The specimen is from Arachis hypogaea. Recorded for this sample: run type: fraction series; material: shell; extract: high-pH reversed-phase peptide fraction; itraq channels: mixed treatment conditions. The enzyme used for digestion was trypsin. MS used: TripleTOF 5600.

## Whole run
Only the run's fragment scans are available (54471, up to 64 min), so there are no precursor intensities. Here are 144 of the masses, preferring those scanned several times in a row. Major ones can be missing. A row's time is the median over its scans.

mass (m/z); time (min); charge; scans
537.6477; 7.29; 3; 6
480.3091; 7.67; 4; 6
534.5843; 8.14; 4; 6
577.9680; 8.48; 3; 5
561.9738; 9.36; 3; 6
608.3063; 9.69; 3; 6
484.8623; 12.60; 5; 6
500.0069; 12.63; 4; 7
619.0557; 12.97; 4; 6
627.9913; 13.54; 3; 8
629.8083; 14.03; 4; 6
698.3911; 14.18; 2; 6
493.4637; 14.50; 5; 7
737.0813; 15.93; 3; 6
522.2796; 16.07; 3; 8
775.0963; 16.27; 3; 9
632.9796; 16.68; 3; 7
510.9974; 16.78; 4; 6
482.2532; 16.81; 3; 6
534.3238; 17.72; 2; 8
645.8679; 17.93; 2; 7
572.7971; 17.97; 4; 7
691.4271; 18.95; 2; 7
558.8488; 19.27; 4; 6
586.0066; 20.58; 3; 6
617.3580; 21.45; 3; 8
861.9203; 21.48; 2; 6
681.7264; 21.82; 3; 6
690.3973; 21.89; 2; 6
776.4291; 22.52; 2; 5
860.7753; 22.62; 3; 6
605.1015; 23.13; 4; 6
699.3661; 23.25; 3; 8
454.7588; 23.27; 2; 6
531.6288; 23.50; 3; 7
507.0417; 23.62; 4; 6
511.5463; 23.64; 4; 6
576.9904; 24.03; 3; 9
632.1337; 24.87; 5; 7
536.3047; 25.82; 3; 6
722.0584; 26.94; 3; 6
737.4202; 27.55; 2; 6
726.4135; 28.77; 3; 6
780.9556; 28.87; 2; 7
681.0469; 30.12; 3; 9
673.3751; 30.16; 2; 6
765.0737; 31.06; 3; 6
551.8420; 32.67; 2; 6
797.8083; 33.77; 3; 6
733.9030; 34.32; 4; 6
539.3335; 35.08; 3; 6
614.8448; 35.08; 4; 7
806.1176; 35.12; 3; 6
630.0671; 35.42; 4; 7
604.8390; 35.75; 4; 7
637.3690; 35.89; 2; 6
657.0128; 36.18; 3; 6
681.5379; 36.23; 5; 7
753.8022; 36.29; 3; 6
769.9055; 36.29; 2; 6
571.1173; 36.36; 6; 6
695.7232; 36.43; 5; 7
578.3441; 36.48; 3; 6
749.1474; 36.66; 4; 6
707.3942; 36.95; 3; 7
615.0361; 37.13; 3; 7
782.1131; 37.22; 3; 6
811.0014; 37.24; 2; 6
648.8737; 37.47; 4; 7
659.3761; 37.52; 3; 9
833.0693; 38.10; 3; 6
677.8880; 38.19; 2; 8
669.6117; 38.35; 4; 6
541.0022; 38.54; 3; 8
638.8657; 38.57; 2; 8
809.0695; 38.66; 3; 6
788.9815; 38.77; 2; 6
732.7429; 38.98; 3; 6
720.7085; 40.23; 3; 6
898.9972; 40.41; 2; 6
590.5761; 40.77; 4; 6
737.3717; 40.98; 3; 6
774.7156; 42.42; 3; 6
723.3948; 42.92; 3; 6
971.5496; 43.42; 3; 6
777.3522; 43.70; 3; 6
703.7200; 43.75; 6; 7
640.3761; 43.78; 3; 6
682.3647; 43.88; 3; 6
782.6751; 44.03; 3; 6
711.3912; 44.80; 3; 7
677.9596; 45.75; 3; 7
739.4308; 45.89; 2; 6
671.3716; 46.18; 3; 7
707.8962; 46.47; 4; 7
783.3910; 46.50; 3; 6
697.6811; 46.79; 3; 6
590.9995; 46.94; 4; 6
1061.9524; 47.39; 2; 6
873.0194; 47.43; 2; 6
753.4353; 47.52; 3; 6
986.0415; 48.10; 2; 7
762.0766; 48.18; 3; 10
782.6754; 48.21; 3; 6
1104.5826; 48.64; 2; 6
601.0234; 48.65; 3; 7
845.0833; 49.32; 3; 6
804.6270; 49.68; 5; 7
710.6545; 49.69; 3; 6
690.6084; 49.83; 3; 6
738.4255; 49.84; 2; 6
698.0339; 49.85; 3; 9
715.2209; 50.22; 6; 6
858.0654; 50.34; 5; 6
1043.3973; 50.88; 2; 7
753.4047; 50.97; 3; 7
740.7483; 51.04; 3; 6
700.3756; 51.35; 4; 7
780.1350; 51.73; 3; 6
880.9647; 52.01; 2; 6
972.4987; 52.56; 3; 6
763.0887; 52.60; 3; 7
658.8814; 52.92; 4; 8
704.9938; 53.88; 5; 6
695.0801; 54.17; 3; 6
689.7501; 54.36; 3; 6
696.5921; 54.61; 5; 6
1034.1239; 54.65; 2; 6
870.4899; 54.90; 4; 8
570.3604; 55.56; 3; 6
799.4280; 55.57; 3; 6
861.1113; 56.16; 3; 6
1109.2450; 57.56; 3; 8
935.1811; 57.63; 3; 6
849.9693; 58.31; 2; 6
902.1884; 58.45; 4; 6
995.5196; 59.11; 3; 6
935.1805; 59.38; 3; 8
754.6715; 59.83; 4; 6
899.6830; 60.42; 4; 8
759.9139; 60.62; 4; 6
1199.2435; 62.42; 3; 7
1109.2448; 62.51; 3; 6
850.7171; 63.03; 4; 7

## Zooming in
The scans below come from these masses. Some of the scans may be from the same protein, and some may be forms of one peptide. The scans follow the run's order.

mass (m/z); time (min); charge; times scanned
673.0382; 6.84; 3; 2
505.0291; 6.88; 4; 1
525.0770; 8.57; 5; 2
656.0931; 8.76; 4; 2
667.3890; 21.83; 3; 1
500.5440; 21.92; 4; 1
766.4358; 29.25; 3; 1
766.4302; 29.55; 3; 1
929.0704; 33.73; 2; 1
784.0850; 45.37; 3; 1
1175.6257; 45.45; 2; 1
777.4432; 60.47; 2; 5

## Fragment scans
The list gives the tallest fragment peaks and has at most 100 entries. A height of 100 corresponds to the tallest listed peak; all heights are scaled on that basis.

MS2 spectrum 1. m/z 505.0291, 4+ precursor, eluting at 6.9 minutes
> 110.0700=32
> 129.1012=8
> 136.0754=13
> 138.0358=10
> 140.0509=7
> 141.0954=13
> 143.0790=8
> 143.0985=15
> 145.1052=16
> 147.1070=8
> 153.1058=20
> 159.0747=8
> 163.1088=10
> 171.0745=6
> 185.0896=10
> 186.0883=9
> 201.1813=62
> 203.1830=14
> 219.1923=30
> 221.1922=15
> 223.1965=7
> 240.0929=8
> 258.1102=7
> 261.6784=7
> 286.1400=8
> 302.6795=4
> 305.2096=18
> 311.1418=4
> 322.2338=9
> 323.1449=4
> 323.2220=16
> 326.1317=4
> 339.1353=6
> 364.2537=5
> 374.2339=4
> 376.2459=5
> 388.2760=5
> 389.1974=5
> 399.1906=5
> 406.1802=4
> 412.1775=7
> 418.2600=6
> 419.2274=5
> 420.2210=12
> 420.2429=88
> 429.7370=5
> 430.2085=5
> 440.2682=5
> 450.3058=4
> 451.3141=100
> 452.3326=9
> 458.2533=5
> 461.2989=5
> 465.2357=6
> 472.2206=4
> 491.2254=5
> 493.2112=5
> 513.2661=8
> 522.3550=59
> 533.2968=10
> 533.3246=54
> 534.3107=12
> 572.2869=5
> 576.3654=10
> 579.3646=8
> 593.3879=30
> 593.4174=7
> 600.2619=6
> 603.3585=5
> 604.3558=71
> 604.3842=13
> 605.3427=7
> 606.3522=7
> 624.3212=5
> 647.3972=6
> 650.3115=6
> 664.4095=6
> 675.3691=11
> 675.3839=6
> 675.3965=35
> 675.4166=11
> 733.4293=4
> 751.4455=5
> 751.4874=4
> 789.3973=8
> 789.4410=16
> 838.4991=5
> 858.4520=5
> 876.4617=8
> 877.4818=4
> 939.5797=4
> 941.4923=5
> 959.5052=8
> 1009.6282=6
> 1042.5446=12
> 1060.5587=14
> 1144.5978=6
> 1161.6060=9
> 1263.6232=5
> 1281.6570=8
Candidate: [iTRAQ8plex]-DLAANSTTTSSAAAK[iTRAQ8plex]
Match confidence: confident
Not ruled out: none
Protein: PSP proline-rich domain-containing protein (Ahy_B10g101019, A0A444WYE0)
Peak identities:
  451.3141 y1 +K[iTRAQ8plex]
  522.3550 y2 +A
  261.6784 y2++
  593.3879 y3 +A
  838.4991 y6 +SSA
  420.2429 b1 +[iTRAQ8plex]-D
  533.3246 b2 +L
  604.3558 b3 +A
  675.3965 b4 +A
  789.4410 b5 +N
  876.4617 b6 +S
  647.3972 y4-NH3
  858.4520 b6-H2O
  959.5052 b7-H2O
  1060.5587 b8-H2O
  1161.6060 b9-H2O
  576.3654 a3
  159.0747 int(SA)
  186.0883 int(AN)
  305.2096 whole tag

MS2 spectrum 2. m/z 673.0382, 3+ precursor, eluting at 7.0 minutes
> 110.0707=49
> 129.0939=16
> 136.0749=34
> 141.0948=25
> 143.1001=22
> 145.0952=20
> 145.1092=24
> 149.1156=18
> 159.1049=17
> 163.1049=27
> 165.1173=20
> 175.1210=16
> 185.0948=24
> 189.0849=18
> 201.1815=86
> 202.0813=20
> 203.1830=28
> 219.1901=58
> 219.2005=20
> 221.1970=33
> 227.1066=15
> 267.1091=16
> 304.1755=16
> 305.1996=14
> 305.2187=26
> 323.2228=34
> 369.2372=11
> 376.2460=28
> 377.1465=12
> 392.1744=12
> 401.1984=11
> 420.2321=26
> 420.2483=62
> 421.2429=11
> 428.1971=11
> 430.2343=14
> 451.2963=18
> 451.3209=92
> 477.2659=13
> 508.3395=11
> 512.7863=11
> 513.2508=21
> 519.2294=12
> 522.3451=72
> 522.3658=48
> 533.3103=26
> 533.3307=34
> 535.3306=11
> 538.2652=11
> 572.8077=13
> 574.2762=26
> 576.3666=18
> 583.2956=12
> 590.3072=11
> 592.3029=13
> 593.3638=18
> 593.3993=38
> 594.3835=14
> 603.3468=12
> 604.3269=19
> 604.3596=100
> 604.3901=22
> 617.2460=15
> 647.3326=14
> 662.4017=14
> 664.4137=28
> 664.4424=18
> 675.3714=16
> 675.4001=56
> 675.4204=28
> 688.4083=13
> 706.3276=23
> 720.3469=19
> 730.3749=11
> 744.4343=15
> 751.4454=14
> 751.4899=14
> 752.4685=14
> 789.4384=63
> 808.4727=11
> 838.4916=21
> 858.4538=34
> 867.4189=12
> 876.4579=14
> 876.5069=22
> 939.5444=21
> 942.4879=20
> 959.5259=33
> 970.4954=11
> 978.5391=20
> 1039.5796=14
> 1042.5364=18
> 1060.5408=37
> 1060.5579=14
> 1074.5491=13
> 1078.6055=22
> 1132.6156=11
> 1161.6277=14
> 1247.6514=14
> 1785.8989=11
Same neutral mass as scan 1, in a different charge state and at about the same time. The peaks in common include that scan's b3, b4, b5, b6, y1, y2, y3 and y6.
Candidate: [iTRAQ8plex]-DLAANSTTTSSAAAK[iTRAQ8plex]
Match confidence: confident
Not ruled out: none
Protein: PSP proline-rich domain-containing protein (Ahy_B10g101019, A0A444WYE0)
Peak identities:
  451.3209 y1 +K[iTRAQ8plex]
  522.3451 y2 +A
  593.3993 y3 +A
  664.4424 y4 +A
  838.4916 y6 +SS
  939.5444 y7 +T
  420.2321 b1 +[iTRAQ8plex]-D
  533.3307 b2 +L
  604.3596 b3 +A
  675.4001 b4 +A
  789.4384 b5 +N
  876.4579 b6 +S
  858.4538 b6-H2O
  959.5259 b7-H2O
  1060.5579 b8-H2O
  1161.6277 b9-H2O
  576.3666 a3

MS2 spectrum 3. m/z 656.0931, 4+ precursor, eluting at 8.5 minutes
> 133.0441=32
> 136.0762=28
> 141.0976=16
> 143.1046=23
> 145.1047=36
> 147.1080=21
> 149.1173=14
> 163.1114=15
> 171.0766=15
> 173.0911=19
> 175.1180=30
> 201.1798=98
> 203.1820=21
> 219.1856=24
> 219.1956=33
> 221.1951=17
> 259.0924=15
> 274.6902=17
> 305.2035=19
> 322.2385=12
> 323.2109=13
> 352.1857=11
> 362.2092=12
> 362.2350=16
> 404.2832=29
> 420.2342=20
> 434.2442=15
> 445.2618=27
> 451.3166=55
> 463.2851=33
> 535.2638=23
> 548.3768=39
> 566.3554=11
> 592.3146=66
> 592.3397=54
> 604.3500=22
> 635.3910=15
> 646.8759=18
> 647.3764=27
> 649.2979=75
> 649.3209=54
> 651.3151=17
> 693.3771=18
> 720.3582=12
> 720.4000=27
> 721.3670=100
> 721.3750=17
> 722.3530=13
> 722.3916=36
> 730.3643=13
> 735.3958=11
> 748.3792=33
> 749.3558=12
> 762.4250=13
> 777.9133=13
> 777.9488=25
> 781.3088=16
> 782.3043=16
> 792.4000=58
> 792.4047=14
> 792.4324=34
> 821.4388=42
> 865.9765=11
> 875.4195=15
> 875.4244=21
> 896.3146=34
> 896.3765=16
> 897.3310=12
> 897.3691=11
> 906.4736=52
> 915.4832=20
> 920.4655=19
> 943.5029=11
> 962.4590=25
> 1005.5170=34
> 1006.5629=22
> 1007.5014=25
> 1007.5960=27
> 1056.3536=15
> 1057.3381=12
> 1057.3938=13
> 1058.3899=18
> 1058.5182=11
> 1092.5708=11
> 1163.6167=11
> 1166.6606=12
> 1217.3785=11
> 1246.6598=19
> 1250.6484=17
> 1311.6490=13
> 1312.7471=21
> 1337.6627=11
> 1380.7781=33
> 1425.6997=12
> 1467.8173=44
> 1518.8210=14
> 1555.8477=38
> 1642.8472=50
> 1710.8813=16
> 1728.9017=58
Candidate: [iTRAQ8plex]-GTEEATSSSSSYRPIESPK[iTRAQ8plex]
Match confidence: confident
Not ruled out: none
Protein: SHSP domain-containing protein (Ahy_B08g090266, A0A444XZU2)
Peak identities:
  451.3166 y1 +K[iTRAQ8plex]
  548.3768 y2 +P
  274.6902 y2++
  635.3910 y3 +S
  647.3764 y8++
  1380.7781 y9 +S
  1467.8173 y10 +S
  777.9133 y11++ +S
  821.4388 y12++ +S
  1728.9017 y13 +S
  915.4832 y14++ +T
  720.3582 y17+++ +EEA
  362.2350 b1 +[iTRAQ8plex]-G
  463.2851 b2 +T
  592.3146 b3 +E
  721.3670 b4 +E
  792.4047 b5 +A
  1710.8813 y13-H2O
  906.4736 y14-H2O++
  875.4244 b6-H2O
  962.4590 b7-H2O
  920.4655 b15-H2O++
  136.0762 imm Y

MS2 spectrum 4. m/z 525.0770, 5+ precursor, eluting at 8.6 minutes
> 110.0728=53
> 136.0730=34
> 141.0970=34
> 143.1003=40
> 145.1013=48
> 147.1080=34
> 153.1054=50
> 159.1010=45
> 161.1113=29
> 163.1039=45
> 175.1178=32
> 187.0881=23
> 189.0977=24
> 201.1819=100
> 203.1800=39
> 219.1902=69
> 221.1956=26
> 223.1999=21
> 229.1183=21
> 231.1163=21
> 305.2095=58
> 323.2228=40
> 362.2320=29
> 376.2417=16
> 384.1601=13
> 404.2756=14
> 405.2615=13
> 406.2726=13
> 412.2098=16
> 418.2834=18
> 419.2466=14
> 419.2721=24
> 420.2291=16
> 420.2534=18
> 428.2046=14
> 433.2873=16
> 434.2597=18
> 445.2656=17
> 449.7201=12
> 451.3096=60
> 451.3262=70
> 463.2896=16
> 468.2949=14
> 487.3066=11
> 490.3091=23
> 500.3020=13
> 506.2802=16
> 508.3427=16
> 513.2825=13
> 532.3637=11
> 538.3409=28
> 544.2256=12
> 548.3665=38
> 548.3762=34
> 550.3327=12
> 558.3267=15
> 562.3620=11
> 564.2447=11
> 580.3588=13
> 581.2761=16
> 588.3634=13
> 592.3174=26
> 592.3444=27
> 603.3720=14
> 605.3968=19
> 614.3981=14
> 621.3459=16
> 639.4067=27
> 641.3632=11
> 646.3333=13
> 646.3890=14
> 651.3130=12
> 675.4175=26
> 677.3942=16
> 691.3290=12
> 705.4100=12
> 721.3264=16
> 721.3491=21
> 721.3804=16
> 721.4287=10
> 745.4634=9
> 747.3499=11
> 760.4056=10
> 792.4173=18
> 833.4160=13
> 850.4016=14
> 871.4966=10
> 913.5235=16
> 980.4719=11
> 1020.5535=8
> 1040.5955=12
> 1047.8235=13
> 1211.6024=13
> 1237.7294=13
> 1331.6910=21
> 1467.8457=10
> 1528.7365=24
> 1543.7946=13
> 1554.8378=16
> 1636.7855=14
Same neutral mass as scan 3, in a different charge state and at about the same time. Recurring here: scan 3's b1, b2, b3, b4, b5, y1 and y2.
Candidate: [iTRAQ8plex]-GTEEATSSSSSYRPIESPK[iTRAQ8plex]
Match confidence: probable
Not ruled out: none
Protein: SHSP domain-containing protein (Ahy_B08g090266, A0A444XZU2)
Peak identities:
  451.3262 y1 +K[iTRAQ8plex]
  548.3665 y2 +P
  1554.8378 y11
  362.2320 b1 +[iTRAQ8plex]-G
  463.2896 b2 +T
  592.3174 b3 +E
  721.3804 b4 +E
  792.4173 b5 +A
  980.4719 b7 +TS
  445.2656 b2-H2O
  136.0730 imm Y
  305.2095 whole tag

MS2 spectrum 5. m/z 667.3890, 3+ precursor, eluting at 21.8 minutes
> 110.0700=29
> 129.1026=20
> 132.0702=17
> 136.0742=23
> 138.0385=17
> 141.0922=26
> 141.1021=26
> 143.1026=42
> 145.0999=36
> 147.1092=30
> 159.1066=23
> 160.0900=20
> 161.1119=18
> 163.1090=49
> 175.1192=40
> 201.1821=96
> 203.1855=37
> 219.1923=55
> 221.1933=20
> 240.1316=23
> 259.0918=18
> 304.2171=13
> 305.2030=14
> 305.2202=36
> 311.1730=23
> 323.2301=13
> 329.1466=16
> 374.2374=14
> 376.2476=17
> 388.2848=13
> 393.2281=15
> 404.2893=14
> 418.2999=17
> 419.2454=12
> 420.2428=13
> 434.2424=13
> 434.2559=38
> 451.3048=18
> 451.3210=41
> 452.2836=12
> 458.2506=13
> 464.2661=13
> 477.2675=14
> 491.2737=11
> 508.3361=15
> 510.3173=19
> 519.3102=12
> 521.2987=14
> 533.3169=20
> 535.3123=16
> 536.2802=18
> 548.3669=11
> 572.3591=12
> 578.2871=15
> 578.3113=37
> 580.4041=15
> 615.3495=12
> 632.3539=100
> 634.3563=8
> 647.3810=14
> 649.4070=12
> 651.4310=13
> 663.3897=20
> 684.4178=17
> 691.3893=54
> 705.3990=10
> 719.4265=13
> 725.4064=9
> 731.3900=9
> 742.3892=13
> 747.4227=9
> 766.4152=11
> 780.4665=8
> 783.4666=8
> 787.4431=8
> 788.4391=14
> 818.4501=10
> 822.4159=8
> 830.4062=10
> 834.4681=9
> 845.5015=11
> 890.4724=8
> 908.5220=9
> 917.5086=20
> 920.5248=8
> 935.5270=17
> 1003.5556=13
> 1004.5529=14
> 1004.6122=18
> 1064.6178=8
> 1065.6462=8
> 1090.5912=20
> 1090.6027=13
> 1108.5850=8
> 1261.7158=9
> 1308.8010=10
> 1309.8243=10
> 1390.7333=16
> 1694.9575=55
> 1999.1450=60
Candidate: [iTRAQ8plex]-ESGLPFK[iTRAQ8plex]PAAAFR as its M+1 isotope
Match confidence: confident
Not ruled out: none
Protein: Nuclear pore protein (Ahy_A08g040229, A0A445BYJ1)
Peak identities:
  175.1192 y1 +R
  393.2281 y3 +AF
  464.2661 y4 +A
  632.3539 y6 +PA
  783.4666 y12++
  434.2559 b1 +[iTRAQ8plex]-E
  578.3113 b3 +SG
  691.3893 b4 +L
  788.4391 b5 +P
  935.5270 b6 +F
  684.4178 b7++ +K[iTRAQ8plex]
  917.5086 b6-H2O

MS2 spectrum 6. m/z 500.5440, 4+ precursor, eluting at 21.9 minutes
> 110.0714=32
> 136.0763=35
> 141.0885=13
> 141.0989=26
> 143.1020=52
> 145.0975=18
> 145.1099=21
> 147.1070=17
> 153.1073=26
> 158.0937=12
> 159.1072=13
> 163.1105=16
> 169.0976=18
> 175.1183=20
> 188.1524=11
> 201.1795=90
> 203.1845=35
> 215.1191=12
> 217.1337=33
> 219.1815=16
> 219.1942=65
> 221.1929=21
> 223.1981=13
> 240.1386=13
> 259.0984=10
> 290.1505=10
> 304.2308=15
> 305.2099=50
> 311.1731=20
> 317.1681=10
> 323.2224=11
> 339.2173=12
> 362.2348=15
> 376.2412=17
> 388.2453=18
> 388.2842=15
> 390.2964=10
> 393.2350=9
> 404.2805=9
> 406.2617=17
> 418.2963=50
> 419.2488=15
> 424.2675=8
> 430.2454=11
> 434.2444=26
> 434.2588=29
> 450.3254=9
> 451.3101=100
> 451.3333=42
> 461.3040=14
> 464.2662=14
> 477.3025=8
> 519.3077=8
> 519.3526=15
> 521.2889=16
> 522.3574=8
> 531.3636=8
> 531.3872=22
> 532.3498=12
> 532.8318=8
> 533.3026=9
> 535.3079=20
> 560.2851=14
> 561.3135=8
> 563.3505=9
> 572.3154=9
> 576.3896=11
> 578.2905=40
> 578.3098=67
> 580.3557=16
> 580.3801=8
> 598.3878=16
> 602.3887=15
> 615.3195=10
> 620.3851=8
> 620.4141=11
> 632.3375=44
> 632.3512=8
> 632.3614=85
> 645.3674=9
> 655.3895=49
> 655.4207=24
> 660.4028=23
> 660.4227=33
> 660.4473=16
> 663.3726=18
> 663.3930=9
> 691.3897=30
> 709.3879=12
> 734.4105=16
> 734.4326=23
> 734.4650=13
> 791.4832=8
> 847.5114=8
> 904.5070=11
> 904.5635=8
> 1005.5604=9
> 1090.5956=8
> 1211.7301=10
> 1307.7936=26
Candidate: [iTRAQ8plex]-ESGLPFK[iTRAQ8plex]PAAAFR
Match confidence: probable
Not ruled out: none
Protein: Nuclear pore protein (Ahy_A08g040229, A0A445BYJ1)
Peak identities:
  175.1183 y1 +R
  464.2662 y4 +AAF
  535.3079 y5 +A
  632.3512 y6 +P
  532.8318 y7++ +K[iTRAQ8plex]
  1211.7301 y8 +F
  434.2588 b1 +[iTRAQ8plex]-E
  521.2889 b2 +S
  578.3098 b3 +G
  691.3897 b4 +L
  158.0937 y1-NH3
  615.3195 y6-NH3
  904.5070 b12-NH3++
  406.2617 a1

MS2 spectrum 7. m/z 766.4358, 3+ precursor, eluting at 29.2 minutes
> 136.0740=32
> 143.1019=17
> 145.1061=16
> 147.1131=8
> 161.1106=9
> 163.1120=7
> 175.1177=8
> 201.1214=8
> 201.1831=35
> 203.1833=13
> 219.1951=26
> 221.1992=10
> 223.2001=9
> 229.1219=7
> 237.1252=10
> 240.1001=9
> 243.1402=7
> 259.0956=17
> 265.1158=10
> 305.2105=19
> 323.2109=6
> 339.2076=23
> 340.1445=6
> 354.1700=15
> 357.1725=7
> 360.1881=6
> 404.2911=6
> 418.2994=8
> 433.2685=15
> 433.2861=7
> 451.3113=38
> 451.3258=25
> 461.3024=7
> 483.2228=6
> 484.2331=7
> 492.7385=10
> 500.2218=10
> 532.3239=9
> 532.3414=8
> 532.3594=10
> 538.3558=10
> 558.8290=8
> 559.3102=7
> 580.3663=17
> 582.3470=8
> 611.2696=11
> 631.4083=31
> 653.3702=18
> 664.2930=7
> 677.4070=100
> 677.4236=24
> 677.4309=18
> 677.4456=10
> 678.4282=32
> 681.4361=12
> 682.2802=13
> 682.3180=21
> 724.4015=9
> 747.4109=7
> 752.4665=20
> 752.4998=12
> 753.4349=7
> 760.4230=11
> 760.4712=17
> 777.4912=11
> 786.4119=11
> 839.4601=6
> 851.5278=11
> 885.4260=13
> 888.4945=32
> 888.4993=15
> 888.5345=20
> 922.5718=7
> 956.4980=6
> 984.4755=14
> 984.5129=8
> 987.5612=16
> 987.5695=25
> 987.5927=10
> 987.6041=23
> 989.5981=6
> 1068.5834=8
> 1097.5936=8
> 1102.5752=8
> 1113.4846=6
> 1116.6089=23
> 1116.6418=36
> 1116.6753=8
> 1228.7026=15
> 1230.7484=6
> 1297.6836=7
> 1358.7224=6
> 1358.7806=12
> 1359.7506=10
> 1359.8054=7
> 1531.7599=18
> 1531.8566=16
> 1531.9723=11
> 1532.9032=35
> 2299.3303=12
Candidate: [iTRAQ8plex]-QVVEQVEIEYVPEK[iTRAQ8plex]
Match confidence: confident
Not ruled out: none
Protein: PSP proline-rich domain-containing protein (Ahy_B10g101019, A0A444WYE0)
Peak identities:
  451.3113 y1 +K[iTRAQ8plex]
  580.3663 y2 +E
  677.4070 y3 +P
  339.2076 y3++
  1068.5834 y6 +EYV
  433.2685 b1 +[iTRAQ8plex]-Q
  532.3414 b2 +V
  631.4083 b3 +V
  888.4993 b5 +EQ
  987.5695 b6 +V
  1116.6089 b7 +E
  1358.7224 b9 +IE
  760.4230 parent-H2O+++
  357.1725 int(VEQ)
  360.1881 int(YVP)
  136.0740 imm Y
  305.2105 whole tag

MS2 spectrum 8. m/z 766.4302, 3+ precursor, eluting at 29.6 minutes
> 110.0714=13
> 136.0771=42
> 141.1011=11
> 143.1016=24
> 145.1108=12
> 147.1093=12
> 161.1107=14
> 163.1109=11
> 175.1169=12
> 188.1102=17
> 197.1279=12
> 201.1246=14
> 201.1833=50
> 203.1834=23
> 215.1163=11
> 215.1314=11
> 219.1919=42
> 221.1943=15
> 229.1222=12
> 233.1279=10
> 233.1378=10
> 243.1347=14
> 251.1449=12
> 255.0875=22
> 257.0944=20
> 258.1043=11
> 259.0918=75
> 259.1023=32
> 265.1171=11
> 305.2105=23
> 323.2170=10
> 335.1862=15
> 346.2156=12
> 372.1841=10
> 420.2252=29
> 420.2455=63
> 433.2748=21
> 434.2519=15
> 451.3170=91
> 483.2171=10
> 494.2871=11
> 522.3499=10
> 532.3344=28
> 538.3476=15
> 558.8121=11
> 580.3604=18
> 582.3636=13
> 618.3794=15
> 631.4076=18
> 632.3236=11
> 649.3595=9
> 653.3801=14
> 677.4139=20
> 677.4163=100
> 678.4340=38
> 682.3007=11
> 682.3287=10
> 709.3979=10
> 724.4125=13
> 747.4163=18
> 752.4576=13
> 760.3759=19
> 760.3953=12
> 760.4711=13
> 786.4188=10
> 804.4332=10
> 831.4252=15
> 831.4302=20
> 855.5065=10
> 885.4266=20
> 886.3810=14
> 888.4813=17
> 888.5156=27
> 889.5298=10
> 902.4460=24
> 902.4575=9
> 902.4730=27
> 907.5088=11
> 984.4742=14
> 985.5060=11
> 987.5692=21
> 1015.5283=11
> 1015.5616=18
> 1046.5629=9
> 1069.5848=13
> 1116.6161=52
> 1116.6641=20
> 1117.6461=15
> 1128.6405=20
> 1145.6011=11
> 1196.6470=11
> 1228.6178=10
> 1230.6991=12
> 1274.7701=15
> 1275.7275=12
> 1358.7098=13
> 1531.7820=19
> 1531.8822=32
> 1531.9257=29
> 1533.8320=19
Same precursor as scan 7 and at about the same time. Shared peaks include scan 7's b2, b3, b5, b6, b7, y1, y2 and y3.
Candidate: [iTRAQ8plex]-QVVEQVEIEYVPEK[iTRAQ8plex]
Match confidence: confident
Not ruled out: none
Protein: PSP proline-rich domain-containing protein (Ahy_B10g101019, A0A444WYE0)
Peak identities:
  451.3170 y1 +K[iTRAQ8plex]
  580.3604 y2 +E
  677.4139 y3 +P
  433.2748 b1 +[iTRAQ8plex]-Q
  532.3344 b2 +V
  631.4076 b3 +V
  888.5156 b5 +EQ
  987.5692 b6 +V
  1116.6161 b7 +E
  136.0771 imm Y
  305.2105 whole tag

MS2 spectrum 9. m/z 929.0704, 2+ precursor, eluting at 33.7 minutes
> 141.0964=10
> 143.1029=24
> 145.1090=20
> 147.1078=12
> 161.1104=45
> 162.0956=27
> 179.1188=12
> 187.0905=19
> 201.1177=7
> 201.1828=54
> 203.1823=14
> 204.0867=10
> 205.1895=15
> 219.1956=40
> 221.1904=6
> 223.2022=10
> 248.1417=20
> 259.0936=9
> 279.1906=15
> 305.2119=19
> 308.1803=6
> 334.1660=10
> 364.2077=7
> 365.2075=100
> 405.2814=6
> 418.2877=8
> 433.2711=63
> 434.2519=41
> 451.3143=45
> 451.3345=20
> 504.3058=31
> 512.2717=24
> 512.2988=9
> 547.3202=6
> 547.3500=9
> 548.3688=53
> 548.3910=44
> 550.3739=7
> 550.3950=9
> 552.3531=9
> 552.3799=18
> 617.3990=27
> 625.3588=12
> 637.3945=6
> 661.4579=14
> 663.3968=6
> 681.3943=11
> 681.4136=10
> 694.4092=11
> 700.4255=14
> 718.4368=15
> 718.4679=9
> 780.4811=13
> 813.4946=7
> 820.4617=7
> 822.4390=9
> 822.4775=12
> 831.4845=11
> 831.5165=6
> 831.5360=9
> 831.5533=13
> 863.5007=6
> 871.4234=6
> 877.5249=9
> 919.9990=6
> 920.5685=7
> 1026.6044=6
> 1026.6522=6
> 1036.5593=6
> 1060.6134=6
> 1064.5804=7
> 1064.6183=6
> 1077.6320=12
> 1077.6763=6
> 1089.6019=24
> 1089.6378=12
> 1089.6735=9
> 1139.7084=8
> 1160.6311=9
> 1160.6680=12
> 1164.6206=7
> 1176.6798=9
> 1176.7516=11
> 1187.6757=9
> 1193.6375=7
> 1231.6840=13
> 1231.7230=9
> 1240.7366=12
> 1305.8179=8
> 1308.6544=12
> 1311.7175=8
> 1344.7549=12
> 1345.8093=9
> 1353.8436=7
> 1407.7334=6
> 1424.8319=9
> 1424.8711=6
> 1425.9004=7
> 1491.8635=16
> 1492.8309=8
Candidate: [iTRAQ8plex]-QALTLVFVETK[iTRAQ8plex]
Match confidence: confident
Not ruled out: none
Protein: RNA helicase (Ahy_A04g021429, A0A445DKD8)
Peak identities:
  451.3143 y1 +K[iTRAQ8plex]
  681.4136 y3 +ET
  780.4811 y4 +V
  1026.6044 y6 +VF
  1139.7084 y7 +L
  1240.7366 y8 +T
  1353.8436 y9 +L
  1424.8711 y10 +A
  433.2711 b1 +[iTRAQ8plex]-Q
  504.3058 b2 +A
  617.3990 b3 +L
  718.4368 b4 +T
  831.5165 b5 +L
  1077.6763 b7 +VF
  1176.7516 b8 +V
  663.3968 y3-H2O
  700.4255 b4-H2O
  1060.6134 b7-NH3
  405.2814 a1
  920.5685 parent-NH3++
  305.2119 whole tag
Likely also present: [iTRAQ8plex]-ELFQLEEDVK[iTRAQ8plex]/2 at m/z 929.53, with b3 694.4092, b7 1193.6375, y8 1311.7175, b9 1407.7334

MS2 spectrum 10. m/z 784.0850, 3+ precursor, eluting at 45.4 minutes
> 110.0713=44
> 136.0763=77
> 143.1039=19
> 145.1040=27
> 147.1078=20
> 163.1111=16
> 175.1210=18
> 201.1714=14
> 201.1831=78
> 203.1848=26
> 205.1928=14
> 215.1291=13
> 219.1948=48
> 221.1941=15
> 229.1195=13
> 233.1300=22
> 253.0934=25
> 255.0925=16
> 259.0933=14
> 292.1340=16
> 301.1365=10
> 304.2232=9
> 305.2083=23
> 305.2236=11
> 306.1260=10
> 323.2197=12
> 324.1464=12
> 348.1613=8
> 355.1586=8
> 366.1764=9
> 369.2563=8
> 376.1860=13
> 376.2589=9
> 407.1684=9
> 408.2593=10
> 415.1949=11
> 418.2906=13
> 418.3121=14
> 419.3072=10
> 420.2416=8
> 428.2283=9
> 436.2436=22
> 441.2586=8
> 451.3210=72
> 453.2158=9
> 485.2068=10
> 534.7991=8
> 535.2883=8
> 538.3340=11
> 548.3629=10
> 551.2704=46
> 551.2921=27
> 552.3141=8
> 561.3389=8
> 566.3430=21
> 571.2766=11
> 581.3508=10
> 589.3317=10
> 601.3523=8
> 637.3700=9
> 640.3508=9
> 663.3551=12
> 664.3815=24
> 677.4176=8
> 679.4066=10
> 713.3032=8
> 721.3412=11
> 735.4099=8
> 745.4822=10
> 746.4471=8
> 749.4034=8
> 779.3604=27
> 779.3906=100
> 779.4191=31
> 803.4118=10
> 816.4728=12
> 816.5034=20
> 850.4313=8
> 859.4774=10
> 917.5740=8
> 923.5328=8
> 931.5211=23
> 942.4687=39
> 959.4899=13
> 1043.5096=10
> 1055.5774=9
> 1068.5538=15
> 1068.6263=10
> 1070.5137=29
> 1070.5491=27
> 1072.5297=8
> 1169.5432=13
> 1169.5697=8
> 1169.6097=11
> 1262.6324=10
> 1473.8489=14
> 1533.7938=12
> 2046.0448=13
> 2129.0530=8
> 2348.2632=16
Candidate: [iTRAQ8plex]-MDIDYQVLHDAFFK[iTRAQ8plex]
Match confidence: confident
Not ruled out: none
Protein: PSP proline-rich domain-containing protein (Ahy_B10g101019, A0A444WYE0)
Peak identities:
  451.3210 y1 +K[iTRAQ8plex]
  816.5034 y4 +AFF
  931.5211 y5 +D
  534.7991 y6++ +H
  551.2704 b2 +[iTRAQ8plex]-MD
  779.3906 b4 +ID
  942.4687 b5 +Y
  1070.5137 b6 +Q
  1169.5697 b7 +V
  803.4118 b11++
  581.3508 y2-NH3
  408.2593 a1
  366.1764 int(LHD)
  110.0713 imm H
  136.0763 imm Y

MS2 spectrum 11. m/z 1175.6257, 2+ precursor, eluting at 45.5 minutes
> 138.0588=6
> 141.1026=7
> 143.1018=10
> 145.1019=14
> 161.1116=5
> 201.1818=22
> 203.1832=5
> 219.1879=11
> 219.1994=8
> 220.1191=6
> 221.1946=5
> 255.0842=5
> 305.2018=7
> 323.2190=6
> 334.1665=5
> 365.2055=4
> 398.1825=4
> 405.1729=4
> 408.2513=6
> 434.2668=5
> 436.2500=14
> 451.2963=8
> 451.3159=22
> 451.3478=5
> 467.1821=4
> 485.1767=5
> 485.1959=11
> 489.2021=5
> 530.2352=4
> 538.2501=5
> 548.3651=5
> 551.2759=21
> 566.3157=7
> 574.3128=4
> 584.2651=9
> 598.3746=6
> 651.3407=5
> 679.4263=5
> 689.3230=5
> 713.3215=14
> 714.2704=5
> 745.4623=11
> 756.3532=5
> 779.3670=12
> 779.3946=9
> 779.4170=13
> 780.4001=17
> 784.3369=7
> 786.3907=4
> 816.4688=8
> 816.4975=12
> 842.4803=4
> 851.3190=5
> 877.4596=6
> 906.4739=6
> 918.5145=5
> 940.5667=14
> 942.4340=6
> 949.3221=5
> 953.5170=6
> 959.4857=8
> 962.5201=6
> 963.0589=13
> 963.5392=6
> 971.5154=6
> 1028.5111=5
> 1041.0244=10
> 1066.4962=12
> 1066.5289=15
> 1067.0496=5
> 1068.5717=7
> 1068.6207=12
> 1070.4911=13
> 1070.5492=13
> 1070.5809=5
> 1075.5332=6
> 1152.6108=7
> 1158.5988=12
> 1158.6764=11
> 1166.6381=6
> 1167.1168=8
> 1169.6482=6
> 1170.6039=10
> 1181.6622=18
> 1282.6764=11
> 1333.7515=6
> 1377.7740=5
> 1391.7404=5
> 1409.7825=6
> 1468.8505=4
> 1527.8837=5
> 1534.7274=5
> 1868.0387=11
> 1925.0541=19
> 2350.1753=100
The same neutral mass as scan 10, at another charge and at about the same time. Shared peaks include that scan's b2, b4, y1 and y4.
Candidate: [iTRAQ8plex]-MDIDYQVLHDAFFK[iTRAQ8plex]
Match confidence: confident
Not ruled out: none
Protein: PSP proline-rich domain-containing protein (Ahy_B10g101019, A0A444WYE0)
Peak identities:
  451.3159 y1 +K[iTRAQ8plex]
  745.4623 y3 +FF
  816.4975 y4 +A
  1068.5717 y6 +HD
  1181.6622 y7 +L
  436.2500 b1 +[iTRAQ8plex]-M
  551.2759 b2 +D
  779.3946 b4 +ID
  1282.6764 b8
  1534.7274 b10 +HD
  1391.7404 y9-NH3
  408.2513 a1
  1166.6381 parent-H2O++
  1167.1168 parent-NH3++

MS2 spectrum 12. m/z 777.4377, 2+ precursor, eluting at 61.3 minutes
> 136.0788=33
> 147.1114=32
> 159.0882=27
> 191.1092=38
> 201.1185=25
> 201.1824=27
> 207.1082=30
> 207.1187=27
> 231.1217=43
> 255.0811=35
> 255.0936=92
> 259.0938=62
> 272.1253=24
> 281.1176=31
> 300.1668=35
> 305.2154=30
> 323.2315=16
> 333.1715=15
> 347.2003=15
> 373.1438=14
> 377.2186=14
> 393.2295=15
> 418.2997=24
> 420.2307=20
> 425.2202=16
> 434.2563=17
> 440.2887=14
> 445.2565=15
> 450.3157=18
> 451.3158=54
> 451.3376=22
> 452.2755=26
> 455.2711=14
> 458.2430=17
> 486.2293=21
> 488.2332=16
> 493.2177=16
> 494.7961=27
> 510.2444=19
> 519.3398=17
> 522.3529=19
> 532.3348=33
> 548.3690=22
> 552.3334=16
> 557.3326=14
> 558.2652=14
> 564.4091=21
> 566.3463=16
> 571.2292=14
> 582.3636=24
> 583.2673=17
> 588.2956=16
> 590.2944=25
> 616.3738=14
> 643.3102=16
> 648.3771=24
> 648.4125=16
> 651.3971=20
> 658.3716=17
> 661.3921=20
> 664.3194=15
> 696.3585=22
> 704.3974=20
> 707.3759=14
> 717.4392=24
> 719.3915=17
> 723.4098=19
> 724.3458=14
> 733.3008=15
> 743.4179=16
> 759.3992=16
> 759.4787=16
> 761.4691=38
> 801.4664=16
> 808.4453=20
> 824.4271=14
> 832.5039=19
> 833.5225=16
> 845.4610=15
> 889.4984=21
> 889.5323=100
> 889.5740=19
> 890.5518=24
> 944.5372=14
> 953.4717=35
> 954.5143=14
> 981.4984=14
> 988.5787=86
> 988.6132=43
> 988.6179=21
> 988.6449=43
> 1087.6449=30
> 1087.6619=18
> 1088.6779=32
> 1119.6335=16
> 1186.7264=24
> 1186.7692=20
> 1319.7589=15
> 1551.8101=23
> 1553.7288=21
Candidate: not identified

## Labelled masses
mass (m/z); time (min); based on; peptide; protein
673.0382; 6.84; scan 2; [iTRAQ8plex]-DLAANSTTTSSAAAK[iTRAQ8plex]; PSP proline-rich domain-containing protein (A0A444WYE0)
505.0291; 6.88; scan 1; [iTRAQ8plex]-DLAANSTTTSSAAAK[iTRAQ8plex]; PSP proline-rich domain-containing protein (A0A444WYE0)
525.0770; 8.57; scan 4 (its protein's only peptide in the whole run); [iTRAQ8plex]-GTEEATSSSSSYRPIESPK[iTRAQ8plex]; SHSP domain-containing protein (A0A444XZU2) (rests on one peptide)
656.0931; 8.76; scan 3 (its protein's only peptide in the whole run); [iTRAQ8plex]-GTEEATSSSSSYRPIESPK[iTRAQ8plex]; SHSP domain-containing protein (A0A444XZU2) (rests on one peptide)
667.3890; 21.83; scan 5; [iTRAQ8plex]-ESGLPFK[iTRAQ8plex]PAAAFR as its M+1 isotope; Nuclear pore protein (A0A445BYJ1)
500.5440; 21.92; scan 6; [iTRAQ8plex]-ESGLPFK[iTRAQ8plex]PAAAFR; Nuclear pore protein (A0A445BYJ1)
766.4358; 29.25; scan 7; [iTRAQ8plex]-QVVEQVEIEYVPEK[iTRAQ8plex]; PSP proline-rich domain-containing protein (A0A444WYE0)
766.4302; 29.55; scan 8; [iTRAQ8plex]-QVVEQVEIEYVPEK[iTRAQ8plex]; PSP proline-rich domain-containing protein (A0A444WYE0)
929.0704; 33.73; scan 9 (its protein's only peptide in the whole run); [iTRAQ8plex]-QALTLVFVETK[iTRAQ8plex]; RNA helicase (A0A445DKD8) (rests on one peptide)
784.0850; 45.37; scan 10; [iTRAQ8plex]-MDIDYQVLHDAFFK[iTRAQ8plex]; PSP proline-rich domain-containing protein (A0A444WYE0)
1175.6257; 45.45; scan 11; [iTRAQ8plex]-MDIDYQVLHDAFFK[iTRAQ8plex]; PSP proline-rich domain-containing protein (A0A444WYE0)
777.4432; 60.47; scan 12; unknown; -

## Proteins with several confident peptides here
- Scans 1, 2, 7, 8, 10 and 11: 3 peptides of PSP proline-rich domain-containing protein (Ahy_B10g101019, A0A444WYE0). These scans cover residues 18-32, 77-90 and 233-246 of its 1058 residues.